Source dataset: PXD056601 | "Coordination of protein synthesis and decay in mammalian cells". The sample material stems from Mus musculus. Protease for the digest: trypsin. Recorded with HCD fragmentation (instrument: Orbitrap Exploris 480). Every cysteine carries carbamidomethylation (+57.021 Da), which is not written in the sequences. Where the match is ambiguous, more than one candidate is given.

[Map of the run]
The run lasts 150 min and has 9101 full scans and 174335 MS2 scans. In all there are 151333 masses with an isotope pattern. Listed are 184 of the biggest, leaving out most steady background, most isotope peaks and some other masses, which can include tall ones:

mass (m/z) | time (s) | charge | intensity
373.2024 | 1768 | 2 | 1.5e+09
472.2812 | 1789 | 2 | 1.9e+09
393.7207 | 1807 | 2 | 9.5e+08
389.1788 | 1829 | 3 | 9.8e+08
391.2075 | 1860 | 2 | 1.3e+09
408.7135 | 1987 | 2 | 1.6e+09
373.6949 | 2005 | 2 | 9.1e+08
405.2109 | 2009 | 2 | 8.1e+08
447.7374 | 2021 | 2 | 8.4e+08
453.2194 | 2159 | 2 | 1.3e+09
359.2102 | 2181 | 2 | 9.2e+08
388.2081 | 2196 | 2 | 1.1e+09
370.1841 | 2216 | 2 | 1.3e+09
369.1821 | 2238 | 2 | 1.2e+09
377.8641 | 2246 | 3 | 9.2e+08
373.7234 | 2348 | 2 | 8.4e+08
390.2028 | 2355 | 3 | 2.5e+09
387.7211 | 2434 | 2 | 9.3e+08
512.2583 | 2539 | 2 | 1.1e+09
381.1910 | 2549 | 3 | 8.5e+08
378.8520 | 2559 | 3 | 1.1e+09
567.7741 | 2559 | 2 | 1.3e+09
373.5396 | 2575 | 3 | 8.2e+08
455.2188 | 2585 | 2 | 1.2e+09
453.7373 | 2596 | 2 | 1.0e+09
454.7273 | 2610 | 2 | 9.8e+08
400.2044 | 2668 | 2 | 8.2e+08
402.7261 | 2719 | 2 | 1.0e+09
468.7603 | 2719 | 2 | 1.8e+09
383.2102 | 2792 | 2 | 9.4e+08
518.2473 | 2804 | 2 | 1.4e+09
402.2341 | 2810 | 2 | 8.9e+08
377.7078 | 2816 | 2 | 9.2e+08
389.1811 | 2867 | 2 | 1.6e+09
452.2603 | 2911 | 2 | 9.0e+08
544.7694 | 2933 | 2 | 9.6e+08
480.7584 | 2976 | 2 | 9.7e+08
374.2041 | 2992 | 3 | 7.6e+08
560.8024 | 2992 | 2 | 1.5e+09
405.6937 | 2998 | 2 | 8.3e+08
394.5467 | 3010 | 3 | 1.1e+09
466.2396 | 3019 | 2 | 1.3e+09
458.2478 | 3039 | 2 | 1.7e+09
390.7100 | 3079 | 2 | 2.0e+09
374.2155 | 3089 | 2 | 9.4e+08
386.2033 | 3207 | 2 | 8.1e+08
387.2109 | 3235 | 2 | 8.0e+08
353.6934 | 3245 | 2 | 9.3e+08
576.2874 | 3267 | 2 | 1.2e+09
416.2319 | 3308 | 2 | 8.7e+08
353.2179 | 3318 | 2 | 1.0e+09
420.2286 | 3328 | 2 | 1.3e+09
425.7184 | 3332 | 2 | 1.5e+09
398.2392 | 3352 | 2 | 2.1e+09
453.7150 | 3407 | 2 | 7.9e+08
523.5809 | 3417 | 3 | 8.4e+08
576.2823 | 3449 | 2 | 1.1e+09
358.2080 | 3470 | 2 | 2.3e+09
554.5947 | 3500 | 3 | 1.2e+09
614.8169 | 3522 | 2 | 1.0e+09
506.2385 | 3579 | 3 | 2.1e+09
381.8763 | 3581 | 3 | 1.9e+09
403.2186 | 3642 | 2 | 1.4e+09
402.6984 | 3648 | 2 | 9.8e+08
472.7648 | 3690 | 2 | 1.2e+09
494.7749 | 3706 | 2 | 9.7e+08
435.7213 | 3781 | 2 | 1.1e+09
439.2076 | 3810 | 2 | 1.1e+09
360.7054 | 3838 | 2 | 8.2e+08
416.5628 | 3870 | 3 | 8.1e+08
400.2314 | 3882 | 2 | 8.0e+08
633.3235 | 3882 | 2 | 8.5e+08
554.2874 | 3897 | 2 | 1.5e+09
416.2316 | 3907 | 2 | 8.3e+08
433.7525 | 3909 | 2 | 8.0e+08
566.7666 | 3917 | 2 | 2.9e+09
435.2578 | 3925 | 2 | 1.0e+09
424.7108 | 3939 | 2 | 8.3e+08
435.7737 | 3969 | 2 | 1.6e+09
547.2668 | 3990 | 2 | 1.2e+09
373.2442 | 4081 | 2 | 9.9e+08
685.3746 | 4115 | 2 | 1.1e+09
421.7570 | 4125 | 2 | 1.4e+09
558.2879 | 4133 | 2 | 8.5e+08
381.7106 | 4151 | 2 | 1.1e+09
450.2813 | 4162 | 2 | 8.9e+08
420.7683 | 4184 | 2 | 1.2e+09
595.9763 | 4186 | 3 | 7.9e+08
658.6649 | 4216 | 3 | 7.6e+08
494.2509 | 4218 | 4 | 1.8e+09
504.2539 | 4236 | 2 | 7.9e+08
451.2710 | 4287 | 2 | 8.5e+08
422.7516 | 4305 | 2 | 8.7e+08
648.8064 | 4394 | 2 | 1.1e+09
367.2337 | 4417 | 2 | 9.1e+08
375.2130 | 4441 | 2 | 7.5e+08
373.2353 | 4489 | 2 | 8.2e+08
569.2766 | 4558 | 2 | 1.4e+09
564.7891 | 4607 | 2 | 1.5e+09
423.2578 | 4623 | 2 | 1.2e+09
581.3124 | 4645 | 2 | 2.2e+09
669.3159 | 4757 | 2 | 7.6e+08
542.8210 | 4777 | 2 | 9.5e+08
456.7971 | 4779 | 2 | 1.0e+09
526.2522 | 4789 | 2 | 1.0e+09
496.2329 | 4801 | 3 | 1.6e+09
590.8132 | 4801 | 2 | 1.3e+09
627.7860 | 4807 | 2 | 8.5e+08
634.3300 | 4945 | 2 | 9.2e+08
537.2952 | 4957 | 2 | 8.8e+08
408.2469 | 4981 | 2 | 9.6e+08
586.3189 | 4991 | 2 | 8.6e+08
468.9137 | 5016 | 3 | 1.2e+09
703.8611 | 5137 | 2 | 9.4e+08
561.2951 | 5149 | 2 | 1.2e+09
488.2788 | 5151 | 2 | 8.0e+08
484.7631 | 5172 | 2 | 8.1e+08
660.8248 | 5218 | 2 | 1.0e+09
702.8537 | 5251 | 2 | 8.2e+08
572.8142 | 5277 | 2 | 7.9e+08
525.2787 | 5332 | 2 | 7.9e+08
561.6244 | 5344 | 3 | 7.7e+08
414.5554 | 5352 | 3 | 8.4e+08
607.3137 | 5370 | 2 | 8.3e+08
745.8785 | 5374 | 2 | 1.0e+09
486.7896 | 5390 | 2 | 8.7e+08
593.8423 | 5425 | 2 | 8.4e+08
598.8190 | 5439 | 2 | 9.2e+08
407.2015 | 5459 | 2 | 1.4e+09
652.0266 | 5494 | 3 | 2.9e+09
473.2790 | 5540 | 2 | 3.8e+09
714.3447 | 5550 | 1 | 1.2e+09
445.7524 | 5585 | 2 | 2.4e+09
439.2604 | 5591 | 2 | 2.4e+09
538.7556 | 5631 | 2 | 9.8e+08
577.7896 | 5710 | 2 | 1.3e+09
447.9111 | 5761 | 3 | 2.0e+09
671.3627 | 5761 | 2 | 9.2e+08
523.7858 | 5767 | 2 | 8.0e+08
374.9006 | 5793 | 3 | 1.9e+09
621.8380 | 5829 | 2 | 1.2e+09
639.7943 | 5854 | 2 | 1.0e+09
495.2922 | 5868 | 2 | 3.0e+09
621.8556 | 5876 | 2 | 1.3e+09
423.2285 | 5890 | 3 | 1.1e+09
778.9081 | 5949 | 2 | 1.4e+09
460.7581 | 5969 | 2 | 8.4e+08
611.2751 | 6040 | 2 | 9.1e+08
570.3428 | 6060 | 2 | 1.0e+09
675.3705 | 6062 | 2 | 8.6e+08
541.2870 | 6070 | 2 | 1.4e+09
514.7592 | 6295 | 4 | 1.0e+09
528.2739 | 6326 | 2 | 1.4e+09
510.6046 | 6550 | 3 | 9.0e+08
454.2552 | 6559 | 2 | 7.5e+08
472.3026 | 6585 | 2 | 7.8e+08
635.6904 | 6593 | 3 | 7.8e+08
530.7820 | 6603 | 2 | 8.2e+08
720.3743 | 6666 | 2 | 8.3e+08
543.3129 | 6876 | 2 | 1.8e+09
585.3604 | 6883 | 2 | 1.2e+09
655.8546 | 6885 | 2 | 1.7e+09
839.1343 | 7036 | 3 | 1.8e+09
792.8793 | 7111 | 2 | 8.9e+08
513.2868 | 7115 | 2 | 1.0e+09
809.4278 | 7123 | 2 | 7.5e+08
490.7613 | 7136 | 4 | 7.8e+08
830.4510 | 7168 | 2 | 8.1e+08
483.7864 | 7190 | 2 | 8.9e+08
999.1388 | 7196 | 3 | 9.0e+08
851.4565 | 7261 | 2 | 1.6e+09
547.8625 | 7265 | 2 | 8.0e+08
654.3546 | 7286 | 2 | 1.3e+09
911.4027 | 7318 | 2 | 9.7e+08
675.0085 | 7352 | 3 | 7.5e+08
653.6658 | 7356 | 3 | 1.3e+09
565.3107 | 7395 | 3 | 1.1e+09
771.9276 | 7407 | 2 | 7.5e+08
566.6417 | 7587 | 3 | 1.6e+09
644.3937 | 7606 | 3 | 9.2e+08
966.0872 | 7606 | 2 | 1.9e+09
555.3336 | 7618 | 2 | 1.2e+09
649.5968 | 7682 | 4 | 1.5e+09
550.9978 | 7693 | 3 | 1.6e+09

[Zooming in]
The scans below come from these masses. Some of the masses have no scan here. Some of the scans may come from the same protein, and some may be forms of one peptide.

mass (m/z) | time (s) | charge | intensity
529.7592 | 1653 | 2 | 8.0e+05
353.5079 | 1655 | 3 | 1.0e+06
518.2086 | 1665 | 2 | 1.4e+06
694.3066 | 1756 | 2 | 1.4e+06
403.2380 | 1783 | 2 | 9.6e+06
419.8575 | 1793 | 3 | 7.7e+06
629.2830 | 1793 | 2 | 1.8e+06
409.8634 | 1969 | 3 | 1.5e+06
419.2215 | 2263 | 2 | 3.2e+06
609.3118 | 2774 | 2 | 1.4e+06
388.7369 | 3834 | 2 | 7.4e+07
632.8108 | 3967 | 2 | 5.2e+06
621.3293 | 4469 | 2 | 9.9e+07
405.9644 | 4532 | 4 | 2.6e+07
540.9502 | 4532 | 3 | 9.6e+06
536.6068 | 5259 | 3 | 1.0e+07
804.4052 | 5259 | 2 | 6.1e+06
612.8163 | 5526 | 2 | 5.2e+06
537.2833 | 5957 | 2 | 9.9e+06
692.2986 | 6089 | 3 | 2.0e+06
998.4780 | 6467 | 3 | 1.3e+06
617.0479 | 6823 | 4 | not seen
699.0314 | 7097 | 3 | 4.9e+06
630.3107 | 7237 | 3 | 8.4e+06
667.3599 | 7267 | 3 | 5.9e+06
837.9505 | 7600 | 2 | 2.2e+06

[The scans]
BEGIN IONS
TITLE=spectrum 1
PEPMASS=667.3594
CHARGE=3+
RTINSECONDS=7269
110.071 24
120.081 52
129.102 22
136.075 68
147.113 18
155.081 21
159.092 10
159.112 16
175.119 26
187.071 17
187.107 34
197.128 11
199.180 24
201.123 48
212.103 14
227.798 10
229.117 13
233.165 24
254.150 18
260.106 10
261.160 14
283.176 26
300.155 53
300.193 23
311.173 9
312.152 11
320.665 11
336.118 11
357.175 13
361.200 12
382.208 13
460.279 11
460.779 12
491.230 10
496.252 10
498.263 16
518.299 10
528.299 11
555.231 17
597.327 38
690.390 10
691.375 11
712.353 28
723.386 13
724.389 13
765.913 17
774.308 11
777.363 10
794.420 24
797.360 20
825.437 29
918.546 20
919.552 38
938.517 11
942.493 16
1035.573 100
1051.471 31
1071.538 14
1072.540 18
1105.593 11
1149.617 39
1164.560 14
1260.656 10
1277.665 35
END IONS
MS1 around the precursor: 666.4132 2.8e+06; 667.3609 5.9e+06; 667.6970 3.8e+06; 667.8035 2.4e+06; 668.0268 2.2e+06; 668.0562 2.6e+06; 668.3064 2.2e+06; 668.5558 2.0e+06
Annotation: 175.119 y1, 361.200 y2, 498.263 y3, 597.327 y4, 712.353 y5, 825.437 y6, 938.517 y7, 1035.573 y8, 1149.617 y9, 1277.665 y10, 765.913 y13++, 794.420 y14++, 187.071 b2, 300.155 b3, 1260.656 y10-NH3, 212.103 internal GPG, 254.150 internal PGV, 311.173 internal GPGV, 382.208 internal PGVQ, 496.252 internal PGVQN, 110.071 Imm-H, 159.092 Imm-W
Rank 1: ADLIGPGVQNPLLDVHWR
Match confidence: 0.99
Protein: Chromosome transmission fidelity protein 18 homolog (Chtf18, Q8BIW9)
Likely interfering peptide: M[Oxidation]VHNGIEYGDMQLICEAYHLMK, 4+, precursor 667.81. Ions: 147.113 y1, 528.299 y4, 555.231 b5, 797.360 b7, 1051.471 y8, 1164.560 y9

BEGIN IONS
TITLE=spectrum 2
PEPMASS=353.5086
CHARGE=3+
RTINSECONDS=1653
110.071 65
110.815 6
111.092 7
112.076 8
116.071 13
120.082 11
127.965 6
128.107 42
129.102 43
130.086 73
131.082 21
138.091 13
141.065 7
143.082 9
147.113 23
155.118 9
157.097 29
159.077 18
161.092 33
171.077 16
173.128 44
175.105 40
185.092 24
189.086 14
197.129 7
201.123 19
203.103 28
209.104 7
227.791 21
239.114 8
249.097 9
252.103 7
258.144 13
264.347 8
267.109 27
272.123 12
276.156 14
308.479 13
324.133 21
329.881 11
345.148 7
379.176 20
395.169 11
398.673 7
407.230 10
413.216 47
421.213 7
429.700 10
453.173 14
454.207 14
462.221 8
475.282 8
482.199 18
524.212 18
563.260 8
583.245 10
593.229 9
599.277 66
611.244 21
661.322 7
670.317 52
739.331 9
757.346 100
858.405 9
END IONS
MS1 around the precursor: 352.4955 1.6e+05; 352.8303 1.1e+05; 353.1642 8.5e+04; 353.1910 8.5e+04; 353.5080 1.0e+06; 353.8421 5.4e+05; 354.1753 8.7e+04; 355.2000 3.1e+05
Annotation: 147.113 y1, 276.156 y2, 413.216 y3, 599.277 y5, 670.317 y6, 757.346 y7, 379.176 y7++, 858.405 y8, 429.700 y8++, 201.123 b2, 129.102 y1-H2O, 130.086 y1-NH3, 258.144 y2-H2O, 739.331 y7-H2O, 173.128 a2, 131.082 internal SA-CO, 141.065 internal SA-H2O, 159.077 internal SA, 161.092 internal TS-CO, 171.077 internal TS-H2O, 185.092 internal TT-H2O, 189.086 internal TS, 203.103 internal TT, 239.114 internal EH-CO, 249.097 internal EH-H2O, 267.109 internal EH, 324.133 internal GEH, 395.169 internal AGEH, 453.173 internal GEHE, 110.071 Imm-H
Rank 1: VTTSAGEHEK
Match confidence: 0.99
Protein: Chromosome transmission fidelity protein 18 homolog (Chtf18, Q8BIW9)

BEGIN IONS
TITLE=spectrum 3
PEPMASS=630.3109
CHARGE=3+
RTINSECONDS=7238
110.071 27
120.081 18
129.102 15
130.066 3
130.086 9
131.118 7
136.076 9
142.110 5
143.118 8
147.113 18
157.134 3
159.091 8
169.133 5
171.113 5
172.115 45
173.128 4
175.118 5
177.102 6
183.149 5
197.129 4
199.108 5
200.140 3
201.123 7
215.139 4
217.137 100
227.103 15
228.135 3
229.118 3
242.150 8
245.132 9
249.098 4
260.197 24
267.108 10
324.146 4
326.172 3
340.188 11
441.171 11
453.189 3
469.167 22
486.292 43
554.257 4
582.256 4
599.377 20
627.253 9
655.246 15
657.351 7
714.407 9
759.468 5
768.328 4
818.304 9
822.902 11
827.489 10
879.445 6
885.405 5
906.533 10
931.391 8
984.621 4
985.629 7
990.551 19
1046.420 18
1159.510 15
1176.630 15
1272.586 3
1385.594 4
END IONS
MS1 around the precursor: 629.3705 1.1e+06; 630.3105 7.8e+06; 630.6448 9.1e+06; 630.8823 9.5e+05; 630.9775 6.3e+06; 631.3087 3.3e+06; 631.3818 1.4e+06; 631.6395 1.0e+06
Annotation: 147.113 y1, 260.197 y2, 486.292 y4, 599.377 y5, 714.407 y6, 827.489 y7, 990.551 y8, 1176.630 y9, 657.351 y10++, 822.902 y13++, 879.445 y14++, 245.132 b2, 129.102 y1-H2O, 130.086 y1-NH3, 217.137 a2, 173.128 internal IS-CO, 199.108 internal PE-CO, 201.123 internal IS, 227.103 internal PE, 229.118 internal LD, 249.098 internal EH-H2O, 267.108 internal EH, 324.146 internal HW, 326.172 internal DLP, 340.188 internal LPE, 453.189 internal EHW, 469.167 internal SDEH, 110.071 Imm-H, 136.076 Imm-Y, 159.091 Imm-W
Rank 1: MISDEHWYLDLPELK
Match confidence: 0.99
Protein: M-phase phosphoprotein 6 (Mphosph6, Q9D1Q1)

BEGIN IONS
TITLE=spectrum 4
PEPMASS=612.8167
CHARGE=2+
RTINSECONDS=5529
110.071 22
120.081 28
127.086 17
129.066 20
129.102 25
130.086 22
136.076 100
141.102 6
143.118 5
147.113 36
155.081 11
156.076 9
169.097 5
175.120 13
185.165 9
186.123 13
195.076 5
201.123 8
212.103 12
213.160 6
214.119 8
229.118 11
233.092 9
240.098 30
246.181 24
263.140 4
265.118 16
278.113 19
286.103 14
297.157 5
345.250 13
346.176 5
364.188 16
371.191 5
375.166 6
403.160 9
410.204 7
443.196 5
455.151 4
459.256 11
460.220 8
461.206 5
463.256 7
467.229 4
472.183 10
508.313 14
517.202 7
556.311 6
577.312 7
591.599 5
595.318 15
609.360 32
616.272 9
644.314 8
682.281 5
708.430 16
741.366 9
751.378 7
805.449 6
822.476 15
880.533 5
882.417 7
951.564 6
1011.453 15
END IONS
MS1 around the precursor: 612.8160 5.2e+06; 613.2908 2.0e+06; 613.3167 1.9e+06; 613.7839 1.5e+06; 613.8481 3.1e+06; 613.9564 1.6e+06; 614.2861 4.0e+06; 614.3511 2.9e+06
Annotation: 147.113 y1, 246.181 y2, 345.250 y3, 508.313 y4, 609.360 y5, 708.430 y6, 822.476 y7, 240.098 b2, 403.160 b3, 517.202 b4, 616.272 b5, 129.102 y1-H2O, 130.086 y1-NH3, 805.449 y7-NH3, 212.103 a2, 375.166 a3, 186.123 internal NV-CO, 201.123 internal VT, 214.119 internal NV, 263.140 internal YV, 265.118 internal TY, 278.113 internal YN, 346.176 internal VTY-H2O, 364.188 internal VTY, 463.256 internal VTYV, 136.076 Imm-Y
Rank 1: [Gln->pyro-Glu]-QQYNVTYVVK
Match confidence: 0.99
Protein: Filamin-B (Flnb, Q80X90)

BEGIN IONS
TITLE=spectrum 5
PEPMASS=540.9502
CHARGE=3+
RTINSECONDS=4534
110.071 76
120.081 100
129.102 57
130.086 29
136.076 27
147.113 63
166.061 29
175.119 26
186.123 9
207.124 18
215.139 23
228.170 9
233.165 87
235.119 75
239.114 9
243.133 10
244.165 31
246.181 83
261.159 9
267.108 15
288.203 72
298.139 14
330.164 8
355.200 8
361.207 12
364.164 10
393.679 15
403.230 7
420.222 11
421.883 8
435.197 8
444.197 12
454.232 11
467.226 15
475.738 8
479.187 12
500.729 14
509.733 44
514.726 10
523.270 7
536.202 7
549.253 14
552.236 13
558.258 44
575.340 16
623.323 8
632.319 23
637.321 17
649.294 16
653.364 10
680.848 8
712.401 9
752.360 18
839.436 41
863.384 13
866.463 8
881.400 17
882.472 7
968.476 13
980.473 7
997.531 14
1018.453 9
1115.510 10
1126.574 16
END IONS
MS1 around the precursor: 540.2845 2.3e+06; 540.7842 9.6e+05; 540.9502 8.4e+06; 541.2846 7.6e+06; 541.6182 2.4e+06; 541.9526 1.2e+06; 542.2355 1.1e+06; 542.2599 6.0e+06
Annotation: 147.113 y1, 246.181 y2, 361.207 y3, 575.340 y5, 712.401 y6, 997.531 y9, 1126.574 y10, 632.319 y11++, 421.883 y11+++, 680.848 y12++, 454.232 y12+++, 261.159 b2, 129.102 y1-H2O, 130.086 y1-NH3, 228.170 y2-H2O, 233.165 a2, 330.164 internal TID, 364.164 internal PHE, 467.226 internal HTID, 479.187 internal PHEN[Deamidated], 649.294 internal PHEN[Deamidated]GI, 110.071 Imm-H, 120.081 Imm-F
Rank 1: FIPHEN[Deamidated]GIHTIDVK
Match confidence: 0.95
Protein: Filamin-B (Flnb, Q80X90)

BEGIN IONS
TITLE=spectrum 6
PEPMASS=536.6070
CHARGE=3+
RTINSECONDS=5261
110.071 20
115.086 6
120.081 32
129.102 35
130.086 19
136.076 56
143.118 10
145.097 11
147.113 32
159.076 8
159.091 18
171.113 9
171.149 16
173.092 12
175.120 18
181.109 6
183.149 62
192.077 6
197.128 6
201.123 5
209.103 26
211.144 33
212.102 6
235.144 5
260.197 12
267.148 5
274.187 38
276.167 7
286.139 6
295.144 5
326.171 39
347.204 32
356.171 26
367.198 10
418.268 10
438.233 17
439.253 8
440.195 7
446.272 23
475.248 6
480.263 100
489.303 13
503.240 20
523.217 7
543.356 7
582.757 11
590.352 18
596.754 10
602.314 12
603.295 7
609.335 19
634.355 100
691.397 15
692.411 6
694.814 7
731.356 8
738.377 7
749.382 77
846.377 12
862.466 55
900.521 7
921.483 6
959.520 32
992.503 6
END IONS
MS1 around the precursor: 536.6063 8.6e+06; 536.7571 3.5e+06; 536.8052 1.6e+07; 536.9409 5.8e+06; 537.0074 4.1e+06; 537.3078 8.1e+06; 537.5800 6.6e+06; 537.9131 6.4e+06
Annotation: 147.113 y1, 260.197 y2, 418.268 y4, 489.303 y5, 590.352 y6, 691.397 y7, 209.103 b2, 356.171 b3, 503.240 b4, 602.314 b5, 731.356 b6, 846.377 b7, 129.102 y1-H2O, 130.086 y1-NH3, 201.123 y4-NH3++, 181.109 a2, 475.248 a4, 110.071 Imm-H, 120.081 Imm-F
Rank 1: AHFFVEDATTASALK
Match confidence: 0.99
Protein: Nuclear RNA export factor 1 (Nxf1, Q99JX7)
Likely interfering peptide: VADPDHDHTGFLTEYVATR, 4+, precursor 536.76. Ions: 171.113 b2, 175.120 y1, 276.167 y2, 286.139 b3, 347.204 y3, 446.272 y4, 609.335 y5, 738.377 y6

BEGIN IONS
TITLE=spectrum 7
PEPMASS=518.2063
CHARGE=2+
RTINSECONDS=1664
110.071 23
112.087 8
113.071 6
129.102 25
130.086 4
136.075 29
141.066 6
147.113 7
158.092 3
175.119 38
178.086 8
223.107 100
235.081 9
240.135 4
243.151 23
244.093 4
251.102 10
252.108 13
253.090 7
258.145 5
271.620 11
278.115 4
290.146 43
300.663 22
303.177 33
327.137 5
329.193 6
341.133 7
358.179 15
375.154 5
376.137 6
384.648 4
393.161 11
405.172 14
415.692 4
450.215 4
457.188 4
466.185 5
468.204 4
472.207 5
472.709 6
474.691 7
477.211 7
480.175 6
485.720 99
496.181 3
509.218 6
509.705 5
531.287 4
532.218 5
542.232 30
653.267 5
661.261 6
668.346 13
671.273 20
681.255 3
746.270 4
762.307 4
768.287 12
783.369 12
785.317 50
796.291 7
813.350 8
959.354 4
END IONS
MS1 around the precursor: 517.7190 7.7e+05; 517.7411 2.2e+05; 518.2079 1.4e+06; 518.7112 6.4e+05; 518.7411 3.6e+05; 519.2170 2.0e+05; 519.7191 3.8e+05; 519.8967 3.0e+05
Annotation: 175.119 y1, 290.146 y2, 405.172 y3, 542.232 y4, 271.620 y4++, 671.273 y5, 785.317 y6, 393.161 y6++, 474.691 y7++, 251.102 b2, 746.270 b6, 158.092 y1-NH3, 653.267 y5-H2O, 327.137 y5-H2O++, 768.287 y6-NH3, 384.648 y6-NH3++, 466.185 y7-NH3++, 223.107 a2, 244.093 internal NE, 253.090 internal HD, 278.115 internal YN, 496.181 internal NEHD, 110.071 Imm-H, 112.087 Imm-R-NH3, 136.075 Imm-Y
Rank 1: SYNEHDDR
Match confidence: 0.90
Protein: Nuclear RNA export factor 1 (Nxf1, Q99JX7)

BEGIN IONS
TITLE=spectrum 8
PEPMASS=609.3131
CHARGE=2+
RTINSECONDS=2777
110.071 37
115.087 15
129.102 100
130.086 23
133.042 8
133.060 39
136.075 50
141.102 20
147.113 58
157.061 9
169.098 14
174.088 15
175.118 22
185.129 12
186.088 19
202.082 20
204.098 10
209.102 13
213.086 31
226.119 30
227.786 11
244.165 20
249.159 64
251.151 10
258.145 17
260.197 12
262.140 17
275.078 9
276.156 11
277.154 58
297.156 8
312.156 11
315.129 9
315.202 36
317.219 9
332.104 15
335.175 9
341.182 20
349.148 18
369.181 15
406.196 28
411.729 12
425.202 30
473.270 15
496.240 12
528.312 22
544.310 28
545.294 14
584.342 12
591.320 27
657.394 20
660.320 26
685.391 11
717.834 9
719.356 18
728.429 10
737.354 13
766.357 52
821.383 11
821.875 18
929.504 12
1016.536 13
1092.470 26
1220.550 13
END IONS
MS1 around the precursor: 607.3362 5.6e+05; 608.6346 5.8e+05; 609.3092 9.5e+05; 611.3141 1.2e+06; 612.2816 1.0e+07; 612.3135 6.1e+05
Annotation: 147.113 y1, 315.202 y3, 473.270 y5, 544.310 y6, 657.394 y7, 728.429 y8, 929.504 y10, 1016.536 y11, 202.082 b2, 129.102 y1-H2O, 130.086 y1-NH3, 174.088 a2
Rank 1: NSSSNALAGTPAK
Match confidence: 0.90
Protein: RAD51-associated protein 1 (Rad51ap1, Q8C551)

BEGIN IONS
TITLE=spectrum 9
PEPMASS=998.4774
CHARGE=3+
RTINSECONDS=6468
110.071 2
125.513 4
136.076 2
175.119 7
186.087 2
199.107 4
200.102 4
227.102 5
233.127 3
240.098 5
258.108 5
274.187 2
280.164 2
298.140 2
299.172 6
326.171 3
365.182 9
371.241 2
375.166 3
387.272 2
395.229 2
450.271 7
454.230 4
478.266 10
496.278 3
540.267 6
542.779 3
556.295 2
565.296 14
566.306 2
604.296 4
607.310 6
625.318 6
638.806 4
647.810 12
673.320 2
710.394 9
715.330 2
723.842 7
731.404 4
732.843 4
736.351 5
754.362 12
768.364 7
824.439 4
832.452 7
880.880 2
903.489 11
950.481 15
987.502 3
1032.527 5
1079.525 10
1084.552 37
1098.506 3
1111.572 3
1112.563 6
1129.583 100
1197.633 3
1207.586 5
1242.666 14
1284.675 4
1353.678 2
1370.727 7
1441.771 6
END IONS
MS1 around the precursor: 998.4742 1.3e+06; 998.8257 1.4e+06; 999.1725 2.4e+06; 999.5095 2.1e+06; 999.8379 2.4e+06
Annotation: 175.119 y1, 274.187 y2, 371.241 y3, 710.394 y6, 824.439 y7, 987.502 y8, 1084.552 y9, 542.779 y9++, 1197.633 y10, 1284.675 y11, 186.087 b2, 299.172 b3, 395.229 b4-NH3, 110.071 Imm-H, 136.076 Imm-Y
Rank 1: QGLLYAYHDGACCSLSIPYNPQNPVR
Match confidence: 0.90
Protein: Nuclear RNA export factor 1 (Nxf1, Q99JX7)

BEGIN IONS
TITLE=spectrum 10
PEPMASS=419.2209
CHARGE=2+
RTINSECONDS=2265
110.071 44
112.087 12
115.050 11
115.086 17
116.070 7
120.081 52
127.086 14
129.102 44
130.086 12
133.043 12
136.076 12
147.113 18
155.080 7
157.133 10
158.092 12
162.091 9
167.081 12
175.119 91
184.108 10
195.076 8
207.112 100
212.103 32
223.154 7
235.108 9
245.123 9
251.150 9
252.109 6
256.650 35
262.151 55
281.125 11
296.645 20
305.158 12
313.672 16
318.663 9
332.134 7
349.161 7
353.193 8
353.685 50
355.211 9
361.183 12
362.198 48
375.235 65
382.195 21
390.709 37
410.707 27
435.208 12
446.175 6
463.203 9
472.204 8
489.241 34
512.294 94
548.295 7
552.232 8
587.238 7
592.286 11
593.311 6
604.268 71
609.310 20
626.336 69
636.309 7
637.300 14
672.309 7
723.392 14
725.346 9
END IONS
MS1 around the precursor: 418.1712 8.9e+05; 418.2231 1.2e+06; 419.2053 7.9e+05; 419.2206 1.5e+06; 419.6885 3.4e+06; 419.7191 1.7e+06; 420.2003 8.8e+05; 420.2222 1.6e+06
Annotation: 175.119 y1, 262.151 y2, 375.235 y3, 512.294 y4, 256.650 y4++, 626.336 y5, 313.672 y5++, 723.392 y6, 362.198 y6++, 390.709 y7++, 115.050 b2, 212.103 b3, 463.203 b5, 158.092 y1-NH3, 245.123 y2-NH3, 609.310 y5-NH3, 305.158 y5-NH3++, 353.193 y6-H2O++, 353.685 y6-NH3++, 382.195 y7-NH3++, 446.175 b5-NH3, 184.108 a3, 435.208 a5, 410.707 precursor-NH3++, 127.086 internal GP-CO, 155.080 internal GP, 223.154 internal HI-CO, 251.150 internal HI, 252.109 internal NH, 349.161 internal PNH, 110.071 Imm-H, 112.087 Imm-R-NH3
Rank 1: GGPNHISR
Match confidence: 0.99
Protein: Filamin-B (Flnb, Q80X90)

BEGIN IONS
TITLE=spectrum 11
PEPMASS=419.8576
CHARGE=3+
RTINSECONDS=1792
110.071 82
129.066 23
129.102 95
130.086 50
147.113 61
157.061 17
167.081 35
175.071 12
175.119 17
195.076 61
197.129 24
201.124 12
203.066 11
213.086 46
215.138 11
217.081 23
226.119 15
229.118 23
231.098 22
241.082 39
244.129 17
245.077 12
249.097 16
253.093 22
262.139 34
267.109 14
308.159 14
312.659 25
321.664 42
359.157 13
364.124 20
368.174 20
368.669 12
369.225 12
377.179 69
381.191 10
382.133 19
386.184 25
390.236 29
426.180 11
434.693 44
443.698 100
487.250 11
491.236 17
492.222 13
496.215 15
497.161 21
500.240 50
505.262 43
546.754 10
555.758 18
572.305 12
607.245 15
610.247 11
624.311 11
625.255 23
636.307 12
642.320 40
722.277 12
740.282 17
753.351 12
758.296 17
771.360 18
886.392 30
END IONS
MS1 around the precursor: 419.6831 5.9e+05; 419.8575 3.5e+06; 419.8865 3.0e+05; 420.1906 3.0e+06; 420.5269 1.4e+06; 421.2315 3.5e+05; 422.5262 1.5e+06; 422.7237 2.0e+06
Annotation: 147.113 y1, 262.139 y2, 390.236 y3, 505.262 y4, 642.320 y5, 321.664 y5++, 771.360 y6, 386.184 y6++, 886.392 y7, 443.698 y7++, 500.240 y8++, 129.102 y1-H2O, 130.086 y1-NH3, 244.129 y2-H2O, 487.250 y4-H2O, 624.311 y5-H2O, 312.659 y5-H2O++, 753.351 y6-H2O, 377.179 y6-H2O++, 434.693 y7-H2O++, 491.236 y8-H2O++, 555.758 y9-H2O++, 241.082 b2-H2O, 231.098 a2, 201.124 internal LD-CO, 217.081 internal DE-CO, 229.118 internal LD, 245.077 internal DE, 249.097 internal EH-H2O, 253.093 internal HD, 267.109 internal EH, 359.157 internal DKD, 364.124 internal DEH-H2O, 381.191 internal HDK, 382.133 internal DEH, 496.215 internal HDKD, 497.161 internal DEHD, 110.071 Imm-H
Rank 1: EELDEHDKDK
Match confidence: 0.99
Protein: Thyroid hormone receptor-associated protein 3 (Thrap3, Q569Z6)

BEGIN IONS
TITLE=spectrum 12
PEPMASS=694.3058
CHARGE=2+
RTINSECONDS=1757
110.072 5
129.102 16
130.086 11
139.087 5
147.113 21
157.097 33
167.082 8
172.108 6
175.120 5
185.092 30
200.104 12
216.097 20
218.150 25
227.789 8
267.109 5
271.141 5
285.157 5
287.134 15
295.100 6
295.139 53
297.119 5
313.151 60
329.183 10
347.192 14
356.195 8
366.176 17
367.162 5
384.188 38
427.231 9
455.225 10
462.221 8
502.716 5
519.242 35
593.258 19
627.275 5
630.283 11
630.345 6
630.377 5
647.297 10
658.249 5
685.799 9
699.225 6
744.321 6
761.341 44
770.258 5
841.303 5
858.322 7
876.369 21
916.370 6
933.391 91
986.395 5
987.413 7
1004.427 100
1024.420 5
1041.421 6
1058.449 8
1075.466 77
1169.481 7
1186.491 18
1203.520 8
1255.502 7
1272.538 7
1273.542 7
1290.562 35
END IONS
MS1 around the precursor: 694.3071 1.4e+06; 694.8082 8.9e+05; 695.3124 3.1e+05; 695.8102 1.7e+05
Annotation: 147.113 y1, 218.150 y2, 347.192 y3, 462.221 y4, 519.242 y5, 647.297 y6, 761.341 y7, 876.369 y8, 933.391 y9, 1004.427 y10, 502.716 y10++, 1075.466 y11, 1203.520 y12, 1290.562 y13, 185.092 b2, 313.151 b3, 384.188 b4, 455.225 b5, 627.275 b7, 1041.421 b11, 129.102 y1-H2O, 130.086 y1-NH3, 329.183 y3-H2O, 744.321 y7-NH3, 916.370 y9-NH3, 1058.449 y11-NH3, 1186.491 y12-NH3, 593.258 y12-H2O++, 1272.538 y13-H2O, 167.082 b2-H2O, 295.139 b3-H2O, 366.176 b4-H2O, 367.162 b4-NH3, 157.097 a2, 285.157 a3, 356.195 a4, 427.231 a5, 685.799 precursor-NH3++, 172.108 internal QA-CO, 200.104 internal QA, 216.097 internal SQ, 271.141 internal QAA, 287.134 internal SQA, 1273.542 y13-H2O iso1
Rank 1: PSQAAGDNQGDEAK
Match confidence: 0.99
Protein: Thyroid hormone receptor-associated protein 3 (Thrap3, Q569Z6)

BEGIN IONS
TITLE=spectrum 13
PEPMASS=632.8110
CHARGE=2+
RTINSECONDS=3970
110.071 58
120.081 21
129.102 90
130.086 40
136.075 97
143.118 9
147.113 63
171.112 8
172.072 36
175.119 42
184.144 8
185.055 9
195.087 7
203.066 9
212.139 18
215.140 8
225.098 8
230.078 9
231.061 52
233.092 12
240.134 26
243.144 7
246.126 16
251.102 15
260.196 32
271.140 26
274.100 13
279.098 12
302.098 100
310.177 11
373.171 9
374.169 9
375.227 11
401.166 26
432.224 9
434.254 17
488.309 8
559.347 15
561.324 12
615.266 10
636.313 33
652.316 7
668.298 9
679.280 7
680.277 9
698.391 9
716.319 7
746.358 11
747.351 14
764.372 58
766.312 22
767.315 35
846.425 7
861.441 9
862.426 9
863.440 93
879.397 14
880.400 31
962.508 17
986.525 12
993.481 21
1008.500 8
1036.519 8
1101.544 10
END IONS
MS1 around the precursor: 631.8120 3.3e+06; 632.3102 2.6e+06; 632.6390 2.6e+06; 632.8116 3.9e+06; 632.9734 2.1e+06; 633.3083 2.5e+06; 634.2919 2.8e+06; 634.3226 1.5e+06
Annotation: 147.113 y1, 260.196 y2, 375.227 y3, 488.309 y4, 559.347 y5, 986.525 y9, 1101.544 y10, 279.098 b2, 129.102 y1-H2O, 130.086 y1-NH3, 251.102 a2, 136.075 Imm-Y
Rank 1: YDGNQQALDLK
Match confidence: 0.99
Protein: Nuclear RNA export factor 1 (Nxf1, Q99JX7)

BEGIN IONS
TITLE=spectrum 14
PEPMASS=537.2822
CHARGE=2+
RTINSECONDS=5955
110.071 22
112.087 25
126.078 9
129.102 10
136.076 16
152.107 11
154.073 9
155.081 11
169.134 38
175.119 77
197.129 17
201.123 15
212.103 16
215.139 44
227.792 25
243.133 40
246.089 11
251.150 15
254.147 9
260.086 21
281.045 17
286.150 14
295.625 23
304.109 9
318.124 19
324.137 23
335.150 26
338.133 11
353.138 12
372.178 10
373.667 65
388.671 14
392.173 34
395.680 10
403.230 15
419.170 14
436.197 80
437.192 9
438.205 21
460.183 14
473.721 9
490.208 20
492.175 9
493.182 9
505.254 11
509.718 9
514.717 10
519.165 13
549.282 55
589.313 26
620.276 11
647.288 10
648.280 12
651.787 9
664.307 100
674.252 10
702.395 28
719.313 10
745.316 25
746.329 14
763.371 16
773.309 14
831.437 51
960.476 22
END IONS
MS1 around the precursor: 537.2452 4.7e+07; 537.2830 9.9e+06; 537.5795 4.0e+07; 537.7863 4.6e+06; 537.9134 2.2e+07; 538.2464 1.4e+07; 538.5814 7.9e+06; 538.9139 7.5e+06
Annotation: 175.119 y1, 403.230 y3, 589.313 y4, 702.395 y5, 831.437 y6, 960.476 y7, 243.133 b2, 372.178 b3, 286.150 y4-H2O++, 215.139 a2, 112.087 Imm-R-NH3
Rank 1: LEELWLDR
Match confidence: 0.99
Protein: Nuclear RNA export factor 1 (Nxf1, Q99JX7)

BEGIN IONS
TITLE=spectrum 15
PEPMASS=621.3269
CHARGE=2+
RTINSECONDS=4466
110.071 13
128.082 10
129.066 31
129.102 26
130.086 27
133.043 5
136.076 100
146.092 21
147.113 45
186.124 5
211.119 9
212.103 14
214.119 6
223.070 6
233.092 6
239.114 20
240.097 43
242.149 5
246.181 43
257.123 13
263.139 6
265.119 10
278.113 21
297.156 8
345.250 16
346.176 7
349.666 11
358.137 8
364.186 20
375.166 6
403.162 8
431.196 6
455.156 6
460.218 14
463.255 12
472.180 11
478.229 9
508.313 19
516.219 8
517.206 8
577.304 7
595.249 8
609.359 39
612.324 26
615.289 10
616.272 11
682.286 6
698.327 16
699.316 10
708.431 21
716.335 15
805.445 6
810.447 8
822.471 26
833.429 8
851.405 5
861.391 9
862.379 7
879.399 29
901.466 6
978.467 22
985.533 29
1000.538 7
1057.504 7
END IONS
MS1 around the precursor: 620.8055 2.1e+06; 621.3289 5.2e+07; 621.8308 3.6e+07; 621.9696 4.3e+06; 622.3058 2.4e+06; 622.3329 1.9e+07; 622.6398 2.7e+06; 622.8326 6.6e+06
Against scan 4, the neutral mass is about 17.02 Da heavier. Shared peaks include scan 4's y1, y2, y3, y4, y5, y6 and y7. Shifted by that mass: scan 4's b2 to 257.123.
Annotation: 147.113 y1, 246.181 y2, 345.250 y3, 508.313 y4, 609.359 y5, 708.431 y6, 822.471 y7, 985.533 y8, 257.123 b2, 129.102 y1-H2O, 130.086 y1-NH3, 805.445 y7-NH3, 239.114 b2-H2O, 240.097 b2-NH3, 403.162 b3-NH3, 516.219 b4-H2O, 517.206 b4-NH3, 615.289 b5-H2O, 616.272 b5-NH3, 716.335 b6-H2O, 879.399 b7-H2O, 978.467 b8-H2O, 612.324 precursor-H2O++, 186.124 internal NV-CO, 214.119 internal NV, 263.139 internal YV, 265.119 internal TY, 278.113 internal YN, 346.176 internal VTY-H2O, 364.186 internal VTY, 463.255 internal VTYV, 478.229 internal YNVT, 136.076 Imm-Y
Rank 1: QQYNVTYVVK
Match confidence: 0.99
Protein: Filamin-B (Flnb, Q80X90)

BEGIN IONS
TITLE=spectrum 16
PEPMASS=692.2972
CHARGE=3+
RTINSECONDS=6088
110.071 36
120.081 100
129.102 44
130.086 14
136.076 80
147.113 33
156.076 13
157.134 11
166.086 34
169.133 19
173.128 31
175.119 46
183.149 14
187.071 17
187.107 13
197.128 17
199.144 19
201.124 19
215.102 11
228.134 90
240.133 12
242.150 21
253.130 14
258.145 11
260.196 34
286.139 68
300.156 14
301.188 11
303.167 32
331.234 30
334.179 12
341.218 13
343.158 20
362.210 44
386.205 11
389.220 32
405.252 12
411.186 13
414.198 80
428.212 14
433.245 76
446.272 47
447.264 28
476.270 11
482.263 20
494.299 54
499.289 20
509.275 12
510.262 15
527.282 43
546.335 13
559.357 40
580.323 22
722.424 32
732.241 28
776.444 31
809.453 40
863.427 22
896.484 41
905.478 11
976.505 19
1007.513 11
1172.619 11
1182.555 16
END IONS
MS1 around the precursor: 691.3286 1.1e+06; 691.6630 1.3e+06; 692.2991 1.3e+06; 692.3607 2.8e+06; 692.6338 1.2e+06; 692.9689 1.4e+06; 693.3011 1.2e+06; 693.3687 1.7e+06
Annotation: 175.119 y1, 446.272 y4, 559.357 y5, 722.424 y6, 809.453 y7, 896.484 y8, 732.241 b6, 1007.513 y9-NH3, 120.081 Imm-F, 136.076 Imm-Y
Rank 1: NPMCDNFGDQSSYISAIR
Match confidence: 0.90
Protein: Nuclear RNA export factor 1 (Nxf1, Q99JX7)

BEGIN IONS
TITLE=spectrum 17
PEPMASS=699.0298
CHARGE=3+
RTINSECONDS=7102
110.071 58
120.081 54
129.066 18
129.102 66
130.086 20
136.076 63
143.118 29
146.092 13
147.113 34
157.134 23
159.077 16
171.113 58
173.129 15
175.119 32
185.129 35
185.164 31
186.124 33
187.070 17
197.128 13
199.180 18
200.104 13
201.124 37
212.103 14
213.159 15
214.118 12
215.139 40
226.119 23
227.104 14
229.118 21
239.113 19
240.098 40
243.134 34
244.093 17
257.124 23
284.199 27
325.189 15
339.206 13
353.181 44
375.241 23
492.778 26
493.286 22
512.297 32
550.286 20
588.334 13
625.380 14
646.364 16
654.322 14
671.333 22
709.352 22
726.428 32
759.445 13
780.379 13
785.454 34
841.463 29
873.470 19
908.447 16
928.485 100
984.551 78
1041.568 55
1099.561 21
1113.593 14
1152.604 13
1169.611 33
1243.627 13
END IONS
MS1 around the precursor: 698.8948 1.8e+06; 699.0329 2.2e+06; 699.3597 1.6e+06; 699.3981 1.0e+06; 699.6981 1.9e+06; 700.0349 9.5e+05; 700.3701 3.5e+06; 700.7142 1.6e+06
Annotation: 175.119 y1, 375.241 y3, 512.297 y4, 625.380 y5, 726.428 y6, 841.463 y7, 928.485 y8, 1041.568 y9, 1169.611 y10, 257.124 b2, 1152.604 y10-NH3, 239.113 b2-H2O, 240.098 b2-NH3, 353.181 b3-NH3, 709.352 b6-H2O, 780.379 b7-H2O, 908.447 b8-H2O, 110.071 Imm-H
Rank 1: QQLLEDAQQLSDTLHSLR
Match confidence: 0.99
Protein: Chromosome transmission fidelity protein 18 homolog (Chtf18, Q8BIW9)
Likely interfering peptide: GEGLDVNVTLPEGDISISGPK, 3+, precursor 699.69. Ions: 147.113 y1, 187.070 b2, 244.093 b3, 588.334 y6, 873.470 y9, 1099.561 y11

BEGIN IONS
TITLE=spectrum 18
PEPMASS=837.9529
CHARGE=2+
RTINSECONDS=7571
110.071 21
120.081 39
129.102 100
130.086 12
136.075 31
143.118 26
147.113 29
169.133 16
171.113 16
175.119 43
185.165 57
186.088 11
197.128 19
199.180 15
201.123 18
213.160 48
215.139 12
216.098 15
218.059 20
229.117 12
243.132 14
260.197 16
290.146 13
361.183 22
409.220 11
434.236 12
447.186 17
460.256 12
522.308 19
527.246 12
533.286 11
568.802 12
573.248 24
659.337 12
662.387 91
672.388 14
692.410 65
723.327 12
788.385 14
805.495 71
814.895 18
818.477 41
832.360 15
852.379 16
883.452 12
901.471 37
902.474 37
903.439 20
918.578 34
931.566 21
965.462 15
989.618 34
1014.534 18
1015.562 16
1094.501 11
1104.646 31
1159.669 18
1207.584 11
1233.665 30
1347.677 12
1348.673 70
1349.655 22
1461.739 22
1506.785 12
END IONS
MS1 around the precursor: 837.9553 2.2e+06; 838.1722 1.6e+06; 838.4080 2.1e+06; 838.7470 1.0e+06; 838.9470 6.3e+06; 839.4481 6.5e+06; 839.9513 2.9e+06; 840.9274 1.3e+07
Annotation: 147.113 y1, 260.197 y2, 662.387 y6, 818.477 y8, 931.566 y9, 1159.669 y11, 218.059 b2, 129.102 y1-H2O, 130.086 y1-NH3, 120.081 Imm-F
Rank 1: GCGQLDLLGVPFASLK
Match confidence: 0.90
Protein: Chromosome transmission fidelity protein 18 homolog (Chtf18, Q8BIW9)

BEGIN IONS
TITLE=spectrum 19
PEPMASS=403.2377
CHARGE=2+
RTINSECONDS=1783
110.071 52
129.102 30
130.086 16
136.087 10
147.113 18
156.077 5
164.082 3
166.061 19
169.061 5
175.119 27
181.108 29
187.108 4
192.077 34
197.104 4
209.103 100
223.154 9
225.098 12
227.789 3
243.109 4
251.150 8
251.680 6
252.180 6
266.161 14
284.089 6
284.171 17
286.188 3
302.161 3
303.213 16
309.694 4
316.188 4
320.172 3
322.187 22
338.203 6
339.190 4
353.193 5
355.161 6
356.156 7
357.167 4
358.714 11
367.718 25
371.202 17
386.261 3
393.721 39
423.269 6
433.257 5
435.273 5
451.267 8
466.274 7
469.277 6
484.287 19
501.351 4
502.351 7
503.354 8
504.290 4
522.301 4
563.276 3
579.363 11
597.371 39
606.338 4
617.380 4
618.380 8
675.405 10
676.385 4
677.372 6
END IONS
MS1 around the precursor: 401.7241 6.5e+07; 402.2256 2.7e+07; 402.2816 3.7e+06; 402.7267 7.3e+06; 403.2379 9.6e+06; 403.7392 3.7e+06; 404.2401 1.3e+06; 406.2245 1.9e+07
Annotation: 147.113 y1, 284.171 y2, 371.202 y3, 484.287 y4, 597.371 y5, 367.718 y6++, 209.103 b2, 322.187 b3, 435.273 b4, 522.301 b5, 129.102 y1-H2O, 130.086 y1-NH3, 266.161 y2-H2O, 353.193 y3-H2O, 466.274 y4-H2O, 579.363 y5-H2O, 358.714 y6-H2O++, 504.290 b5-H2O, 181.108 a2, 197.104 internal SH-CO, 223.154 internal HI-CO, 225.098 internal SH, 251.150 internal HI, 451.267 internal HILS, 110.071 Imm-H
Rank 1: AHILSHK
Match confidence: 0.99
Protein: FERM, ARHGEF and pleckstrin domain-containing protein 1 (Farp1, F8VPU2)

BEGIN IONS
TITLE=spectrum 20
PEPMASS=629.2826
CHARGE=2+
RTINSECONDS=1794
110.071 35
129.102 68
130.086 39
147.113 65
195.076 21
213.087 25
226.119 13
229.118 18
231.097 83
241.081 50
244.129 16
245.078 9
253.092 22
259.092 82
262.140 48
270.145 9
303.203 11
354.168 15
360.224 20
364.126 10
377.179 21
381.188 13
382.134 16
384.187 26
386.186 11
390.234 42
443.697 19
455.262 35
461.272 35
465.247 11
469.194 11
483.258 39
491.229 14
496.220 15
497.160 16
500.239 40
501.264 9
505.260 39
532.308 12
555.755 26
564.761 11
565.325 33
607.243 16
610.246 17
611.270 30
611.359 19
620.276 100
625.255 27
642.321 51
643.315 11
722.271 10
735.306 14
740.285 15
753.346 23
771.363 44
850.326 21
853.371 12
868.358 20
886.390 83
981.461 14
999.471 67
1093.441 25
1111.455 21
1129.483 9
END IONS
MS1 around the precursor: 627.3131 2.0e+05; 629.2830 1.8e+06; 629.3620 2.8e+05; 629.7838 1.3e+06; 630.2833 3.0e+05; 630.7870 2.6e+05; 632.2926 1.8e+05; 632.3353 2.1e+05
Same neutral mass as scan 11, at another charge and at about the same time. The peaks in common include scan 11's y3, y4, y5, y6, y6++, y7, y7++ and y8++.
Annotation: 147.113 y1, 262.140 y2, 390.234 y3, 505.260 y4, 642.321 y5, 771.363 y6, 386.186 y6++, 886.390 y7, 443.697 y7++, 999.471 y8, 500.239 y8++, 564.761 y9++, 259.092 b2, 1111.455 b9, 129.102 y1-H2O, 130.086 y1-NH3, 244.129 y2-H2O, 753.346 y6-H2O, 377.179 y6-H2O++, 981.461 y8-H2O, 555.755 y9-H2O++, 241.081 b2-H2O, 354.168 b3-H2O, 469.194 b4-H2O, 850.326 b7-H2O, 1093.441 b9-H2O, 231.097 a2, 620.276 precursor-H2O++, 229.118 internal LD, 245.078 internal DE, 253.092 internal HD, 364.126 internal DEH-H2O, 381.188 internal HDK, 382.134 internal DEH, 497.160 internal DEHD, 110.071 Imm-H
Rank 1: EELDEHDKDK
Match confidence: 0.99
Protein: Thyroid hormone receptor-associated protein 3 (Thrap3, Q569Z6)

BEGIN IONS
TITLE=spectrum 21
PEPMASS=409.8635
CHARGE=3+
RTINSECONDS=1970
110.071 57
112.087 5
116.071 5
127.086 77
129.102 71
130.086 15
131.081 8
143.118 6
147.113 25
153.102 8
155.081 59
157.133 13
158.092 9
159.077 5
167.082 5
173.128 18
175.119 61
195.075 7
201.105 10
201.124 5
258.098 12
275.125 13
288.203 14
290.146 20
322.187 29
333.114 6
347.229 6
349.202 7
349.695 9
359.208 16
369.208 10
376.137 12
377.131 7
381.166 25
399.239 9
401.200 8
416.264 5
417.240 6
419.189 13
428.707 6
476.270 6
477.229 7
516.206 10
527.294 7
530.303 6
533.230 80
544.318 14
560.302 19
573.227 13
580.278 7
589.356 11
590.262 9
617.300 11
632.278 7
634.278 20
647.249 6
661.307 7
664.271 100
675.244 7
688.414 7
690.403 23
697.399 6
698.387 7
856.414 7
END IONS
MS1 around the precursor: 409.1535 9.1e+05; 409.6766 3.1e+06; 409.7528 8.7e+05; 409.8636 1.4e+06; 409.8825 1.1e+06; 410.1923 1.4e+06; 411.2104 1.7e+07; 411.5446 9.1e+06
Annotation: 175.119 y1, 322.187 y2, 856.414 y7, 428.707 y7++, 477.229 y8++, 275.125 b2, 158.092 y1-NH3, 110.071 Imm-H, 112.087 Imm-R-NH3
Rank 1: HHPPNHADFR
Match confidence: 0.90
Protein: FERM, ARHGEF and pleckstrin domain-containing protein 1 (Farp1, F8VPU2)

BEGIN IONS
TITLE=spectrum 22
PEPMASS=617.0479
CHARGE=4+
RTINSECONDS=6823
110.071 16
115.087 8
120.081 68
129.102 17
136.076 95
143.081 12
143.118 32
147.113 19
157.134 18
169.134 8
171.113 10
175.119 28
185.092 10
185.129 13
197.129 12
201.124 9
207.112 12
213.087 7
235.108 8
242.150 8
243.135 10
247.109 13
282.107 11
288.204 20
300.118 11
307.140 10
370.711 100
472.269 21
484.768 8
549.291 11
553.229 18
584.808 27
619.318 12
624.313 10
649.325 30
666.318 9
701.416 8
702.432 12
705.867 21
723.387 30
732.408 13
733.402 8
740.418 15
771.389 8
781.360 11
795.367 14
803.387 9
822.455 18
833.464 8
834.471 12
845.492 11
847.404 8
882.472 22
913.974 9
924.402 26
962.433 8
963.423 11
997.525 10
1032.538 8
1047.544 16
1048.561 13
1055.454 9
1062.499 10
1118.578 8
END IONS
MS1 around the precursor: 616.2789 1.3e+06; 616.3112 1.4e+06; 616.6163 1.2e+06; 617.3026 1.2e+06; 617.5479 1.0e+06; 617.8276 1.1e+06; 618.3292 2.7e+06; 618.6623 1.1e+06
Annotation: 175.119 y1, 740.418 y6, 370.711 y6++, 484.768 y8++, 549.291 y9++, 584.808 y10++, 649.325 y11++, 705.867 y12++, 771.389 y13++, 553.229 b5, 666.318 b6, 795.367 b7, 924.402 b8, 1055.454 b9, 723.387 y6-NH3, 282.107 internal DPS-H2O, 300.118 internal DPS, 110.071 Imm-H
Rank 1: SHEQALEEMLEAELDPSQRPR
Match confidence: 0.99
Protein: Chromosome transmission fidelity protein 18 homolog (Chtf18, Q8BIW9)

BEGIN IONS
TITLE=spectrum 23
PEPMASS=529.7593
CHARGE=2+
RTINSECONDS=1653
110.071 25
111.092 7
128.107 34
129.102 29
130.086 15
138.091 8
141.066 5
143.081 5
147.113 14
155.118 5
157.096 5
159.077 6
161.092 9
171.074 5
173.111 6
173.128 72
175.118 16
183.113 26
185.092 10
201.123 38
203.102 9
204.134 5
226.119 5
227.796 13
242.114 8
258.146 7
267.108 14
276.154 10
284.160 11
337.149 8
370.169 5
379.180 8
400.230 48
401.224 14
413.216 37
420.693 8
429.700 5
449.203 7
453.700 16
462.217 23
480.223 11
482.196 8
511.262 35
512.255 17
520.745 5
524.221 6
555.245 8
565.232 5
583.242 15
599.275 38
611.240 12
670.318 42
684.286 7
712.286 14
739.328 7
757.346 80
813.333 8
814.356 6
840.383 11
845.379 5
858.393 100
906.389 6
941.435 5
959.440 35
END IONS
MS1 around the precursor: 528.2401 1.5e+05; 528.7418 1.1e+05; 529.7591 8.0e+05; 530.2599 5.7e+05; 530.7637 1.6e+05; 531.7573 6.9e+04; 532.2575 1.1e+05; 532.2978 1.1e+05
Same neutral mass as scan 2, at another charge and at about the same time. Recurring here: that scan's y2, y3, y5, y6, y7, y7++, y8 and y8++.
Annotation: 147.113 y1, 276.154 y2, 413.216 y3, 599.275 y5, 670.318 y6, 757.346 y7, 379.180 y7++, 858.393 y8, 429.700 y8++, 959.440 y9, 480.223 y9++, 201.123 b2, 129.102 y1-H2O, 130.086 y1-NH3, 258.146 y2-H2O, 739.328 y7-H2O, 370.169 y7-H2O++, 840.383 y8-H2O, 420.693 y8-H2O++, 941.435 y9-H2O, 183.113 b2-H2O, 284.160 b3-H2O, 173.128 a2, 520.745 precursor-H2O++, 141.066 internal SA-H2O, 159.077 internal SA, 185.092 internal TT-H2O, 203.102 internal TT, 267.108 internal EH, 110.071 Imm-H
Rank 1: VTTSAGEHEK
Match confidence: 0.99
Protein: Chromosome transmission fidelity protein 18 homolog (Chtf18, Q8BIW9)

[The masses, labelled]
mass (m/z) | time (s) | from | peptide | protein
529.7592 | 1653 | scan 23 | VTTSAGEHEK | Chtf18
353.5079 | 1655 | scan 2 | VTTSAGEHEK | Chtf18
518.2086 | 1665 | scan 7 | SYNEHDDR | Nxf1
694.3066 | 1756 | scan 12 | PSQAAGDNQGDEAK | Thrap3
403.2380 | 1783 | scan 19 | AHILSHK | Farp1
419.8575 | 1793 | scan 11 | EELDEHDKDK | Thrap3
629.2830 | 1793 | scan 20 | EELDEHDKDK | Thrap3
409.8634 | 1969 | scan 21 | HHPPNHADFR | Farp1
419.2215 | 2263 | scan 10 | GGPNHISR | Flnb
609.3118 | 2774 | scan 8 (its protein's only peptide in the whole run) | NSSSNALAGTPAK | Rad51ap1 (rests on one peptide)
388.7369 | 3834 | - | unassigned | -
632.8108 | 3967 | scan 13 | YDGNQQALDLK | Nxf1
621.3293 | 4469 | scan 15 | QQYNVTYVVK | Flnb
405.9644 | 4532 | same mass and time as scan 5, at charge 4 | FIPHEN[Deamidated]GIHTIDVK | Flnb
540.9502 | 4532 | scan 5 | FIPHEN[Deamidated]GIHTIDVK | Flnb
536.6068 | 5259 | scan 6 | AHFFVEDATTASALK | Nxf1
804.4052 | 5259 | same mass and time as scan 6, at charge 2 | AHFFVEDATTASALK | Nxf1
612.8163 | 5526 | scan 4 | [Gln->pyro-Glu]-QQYNVTYVVK | Flnb
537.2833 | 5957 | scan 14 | LEELWLDR | Nxf1
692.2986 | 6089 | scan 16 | NPMCDNFGDQSSYISAIR | Nxf1
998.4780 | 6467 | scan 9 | QGLLYAYHDGACCSLSIPYNPQNPVR | Nxf1
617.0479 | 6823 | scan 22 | SHEQALEEMLEAELDPSQRPR | Chtf18
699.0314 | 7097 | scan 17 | QQLLEDAQQLSDTLHSLR | Chtf18
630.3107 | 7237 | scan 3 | MISDEHWYLDLPELK | Mphosph6
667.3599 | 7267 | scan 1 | ADLIGPGVQNPLLDVHWR | Chtf18
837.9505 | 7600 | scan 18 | GCGQLDLLGVPFASLK | Chtf18

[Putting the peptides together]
- Scans 1, 2, 17, 18, 22 and 23: 5 peptides of Chromosome transmission fidelity protein 18 homolog (Chtf18, Q8BIW9). These scans cover residues 190-223, 232-249, 341-361 and 632-641 of its 969 residues.
- Scans 4, 5, 10 and 15: 3 peptides of Filamin-B (Flnb, Q80X90). These scans cover residues 2347-2360, 2457-2464 and 2567-2576 of its 2602 residues.
- Scans 6, 7, 9, 13, 14 and 16: 6 peptides of Nuclear RNA export factor 1 (Nxf1, Q99JX7). These scans cover residues 7-14, 158-172, 219-229, 316-341 and 403-428 of its 618 residues.
- Scans 11, 12 and 20: 2 peptides of Thyroid hormone receptor-associated protein 3 (Thrap3, Q569Z6). These scans cover residues 189-202 and 425-434 of its 951 residues.
- Scans 19 and 21: 2 peptides of FERM, ARHGEF and pleckstrin domain-containing protein 1 (Farp1, F8VPU2). These scans cover residues 705-714 and 1037-1043 of its 1048 residues.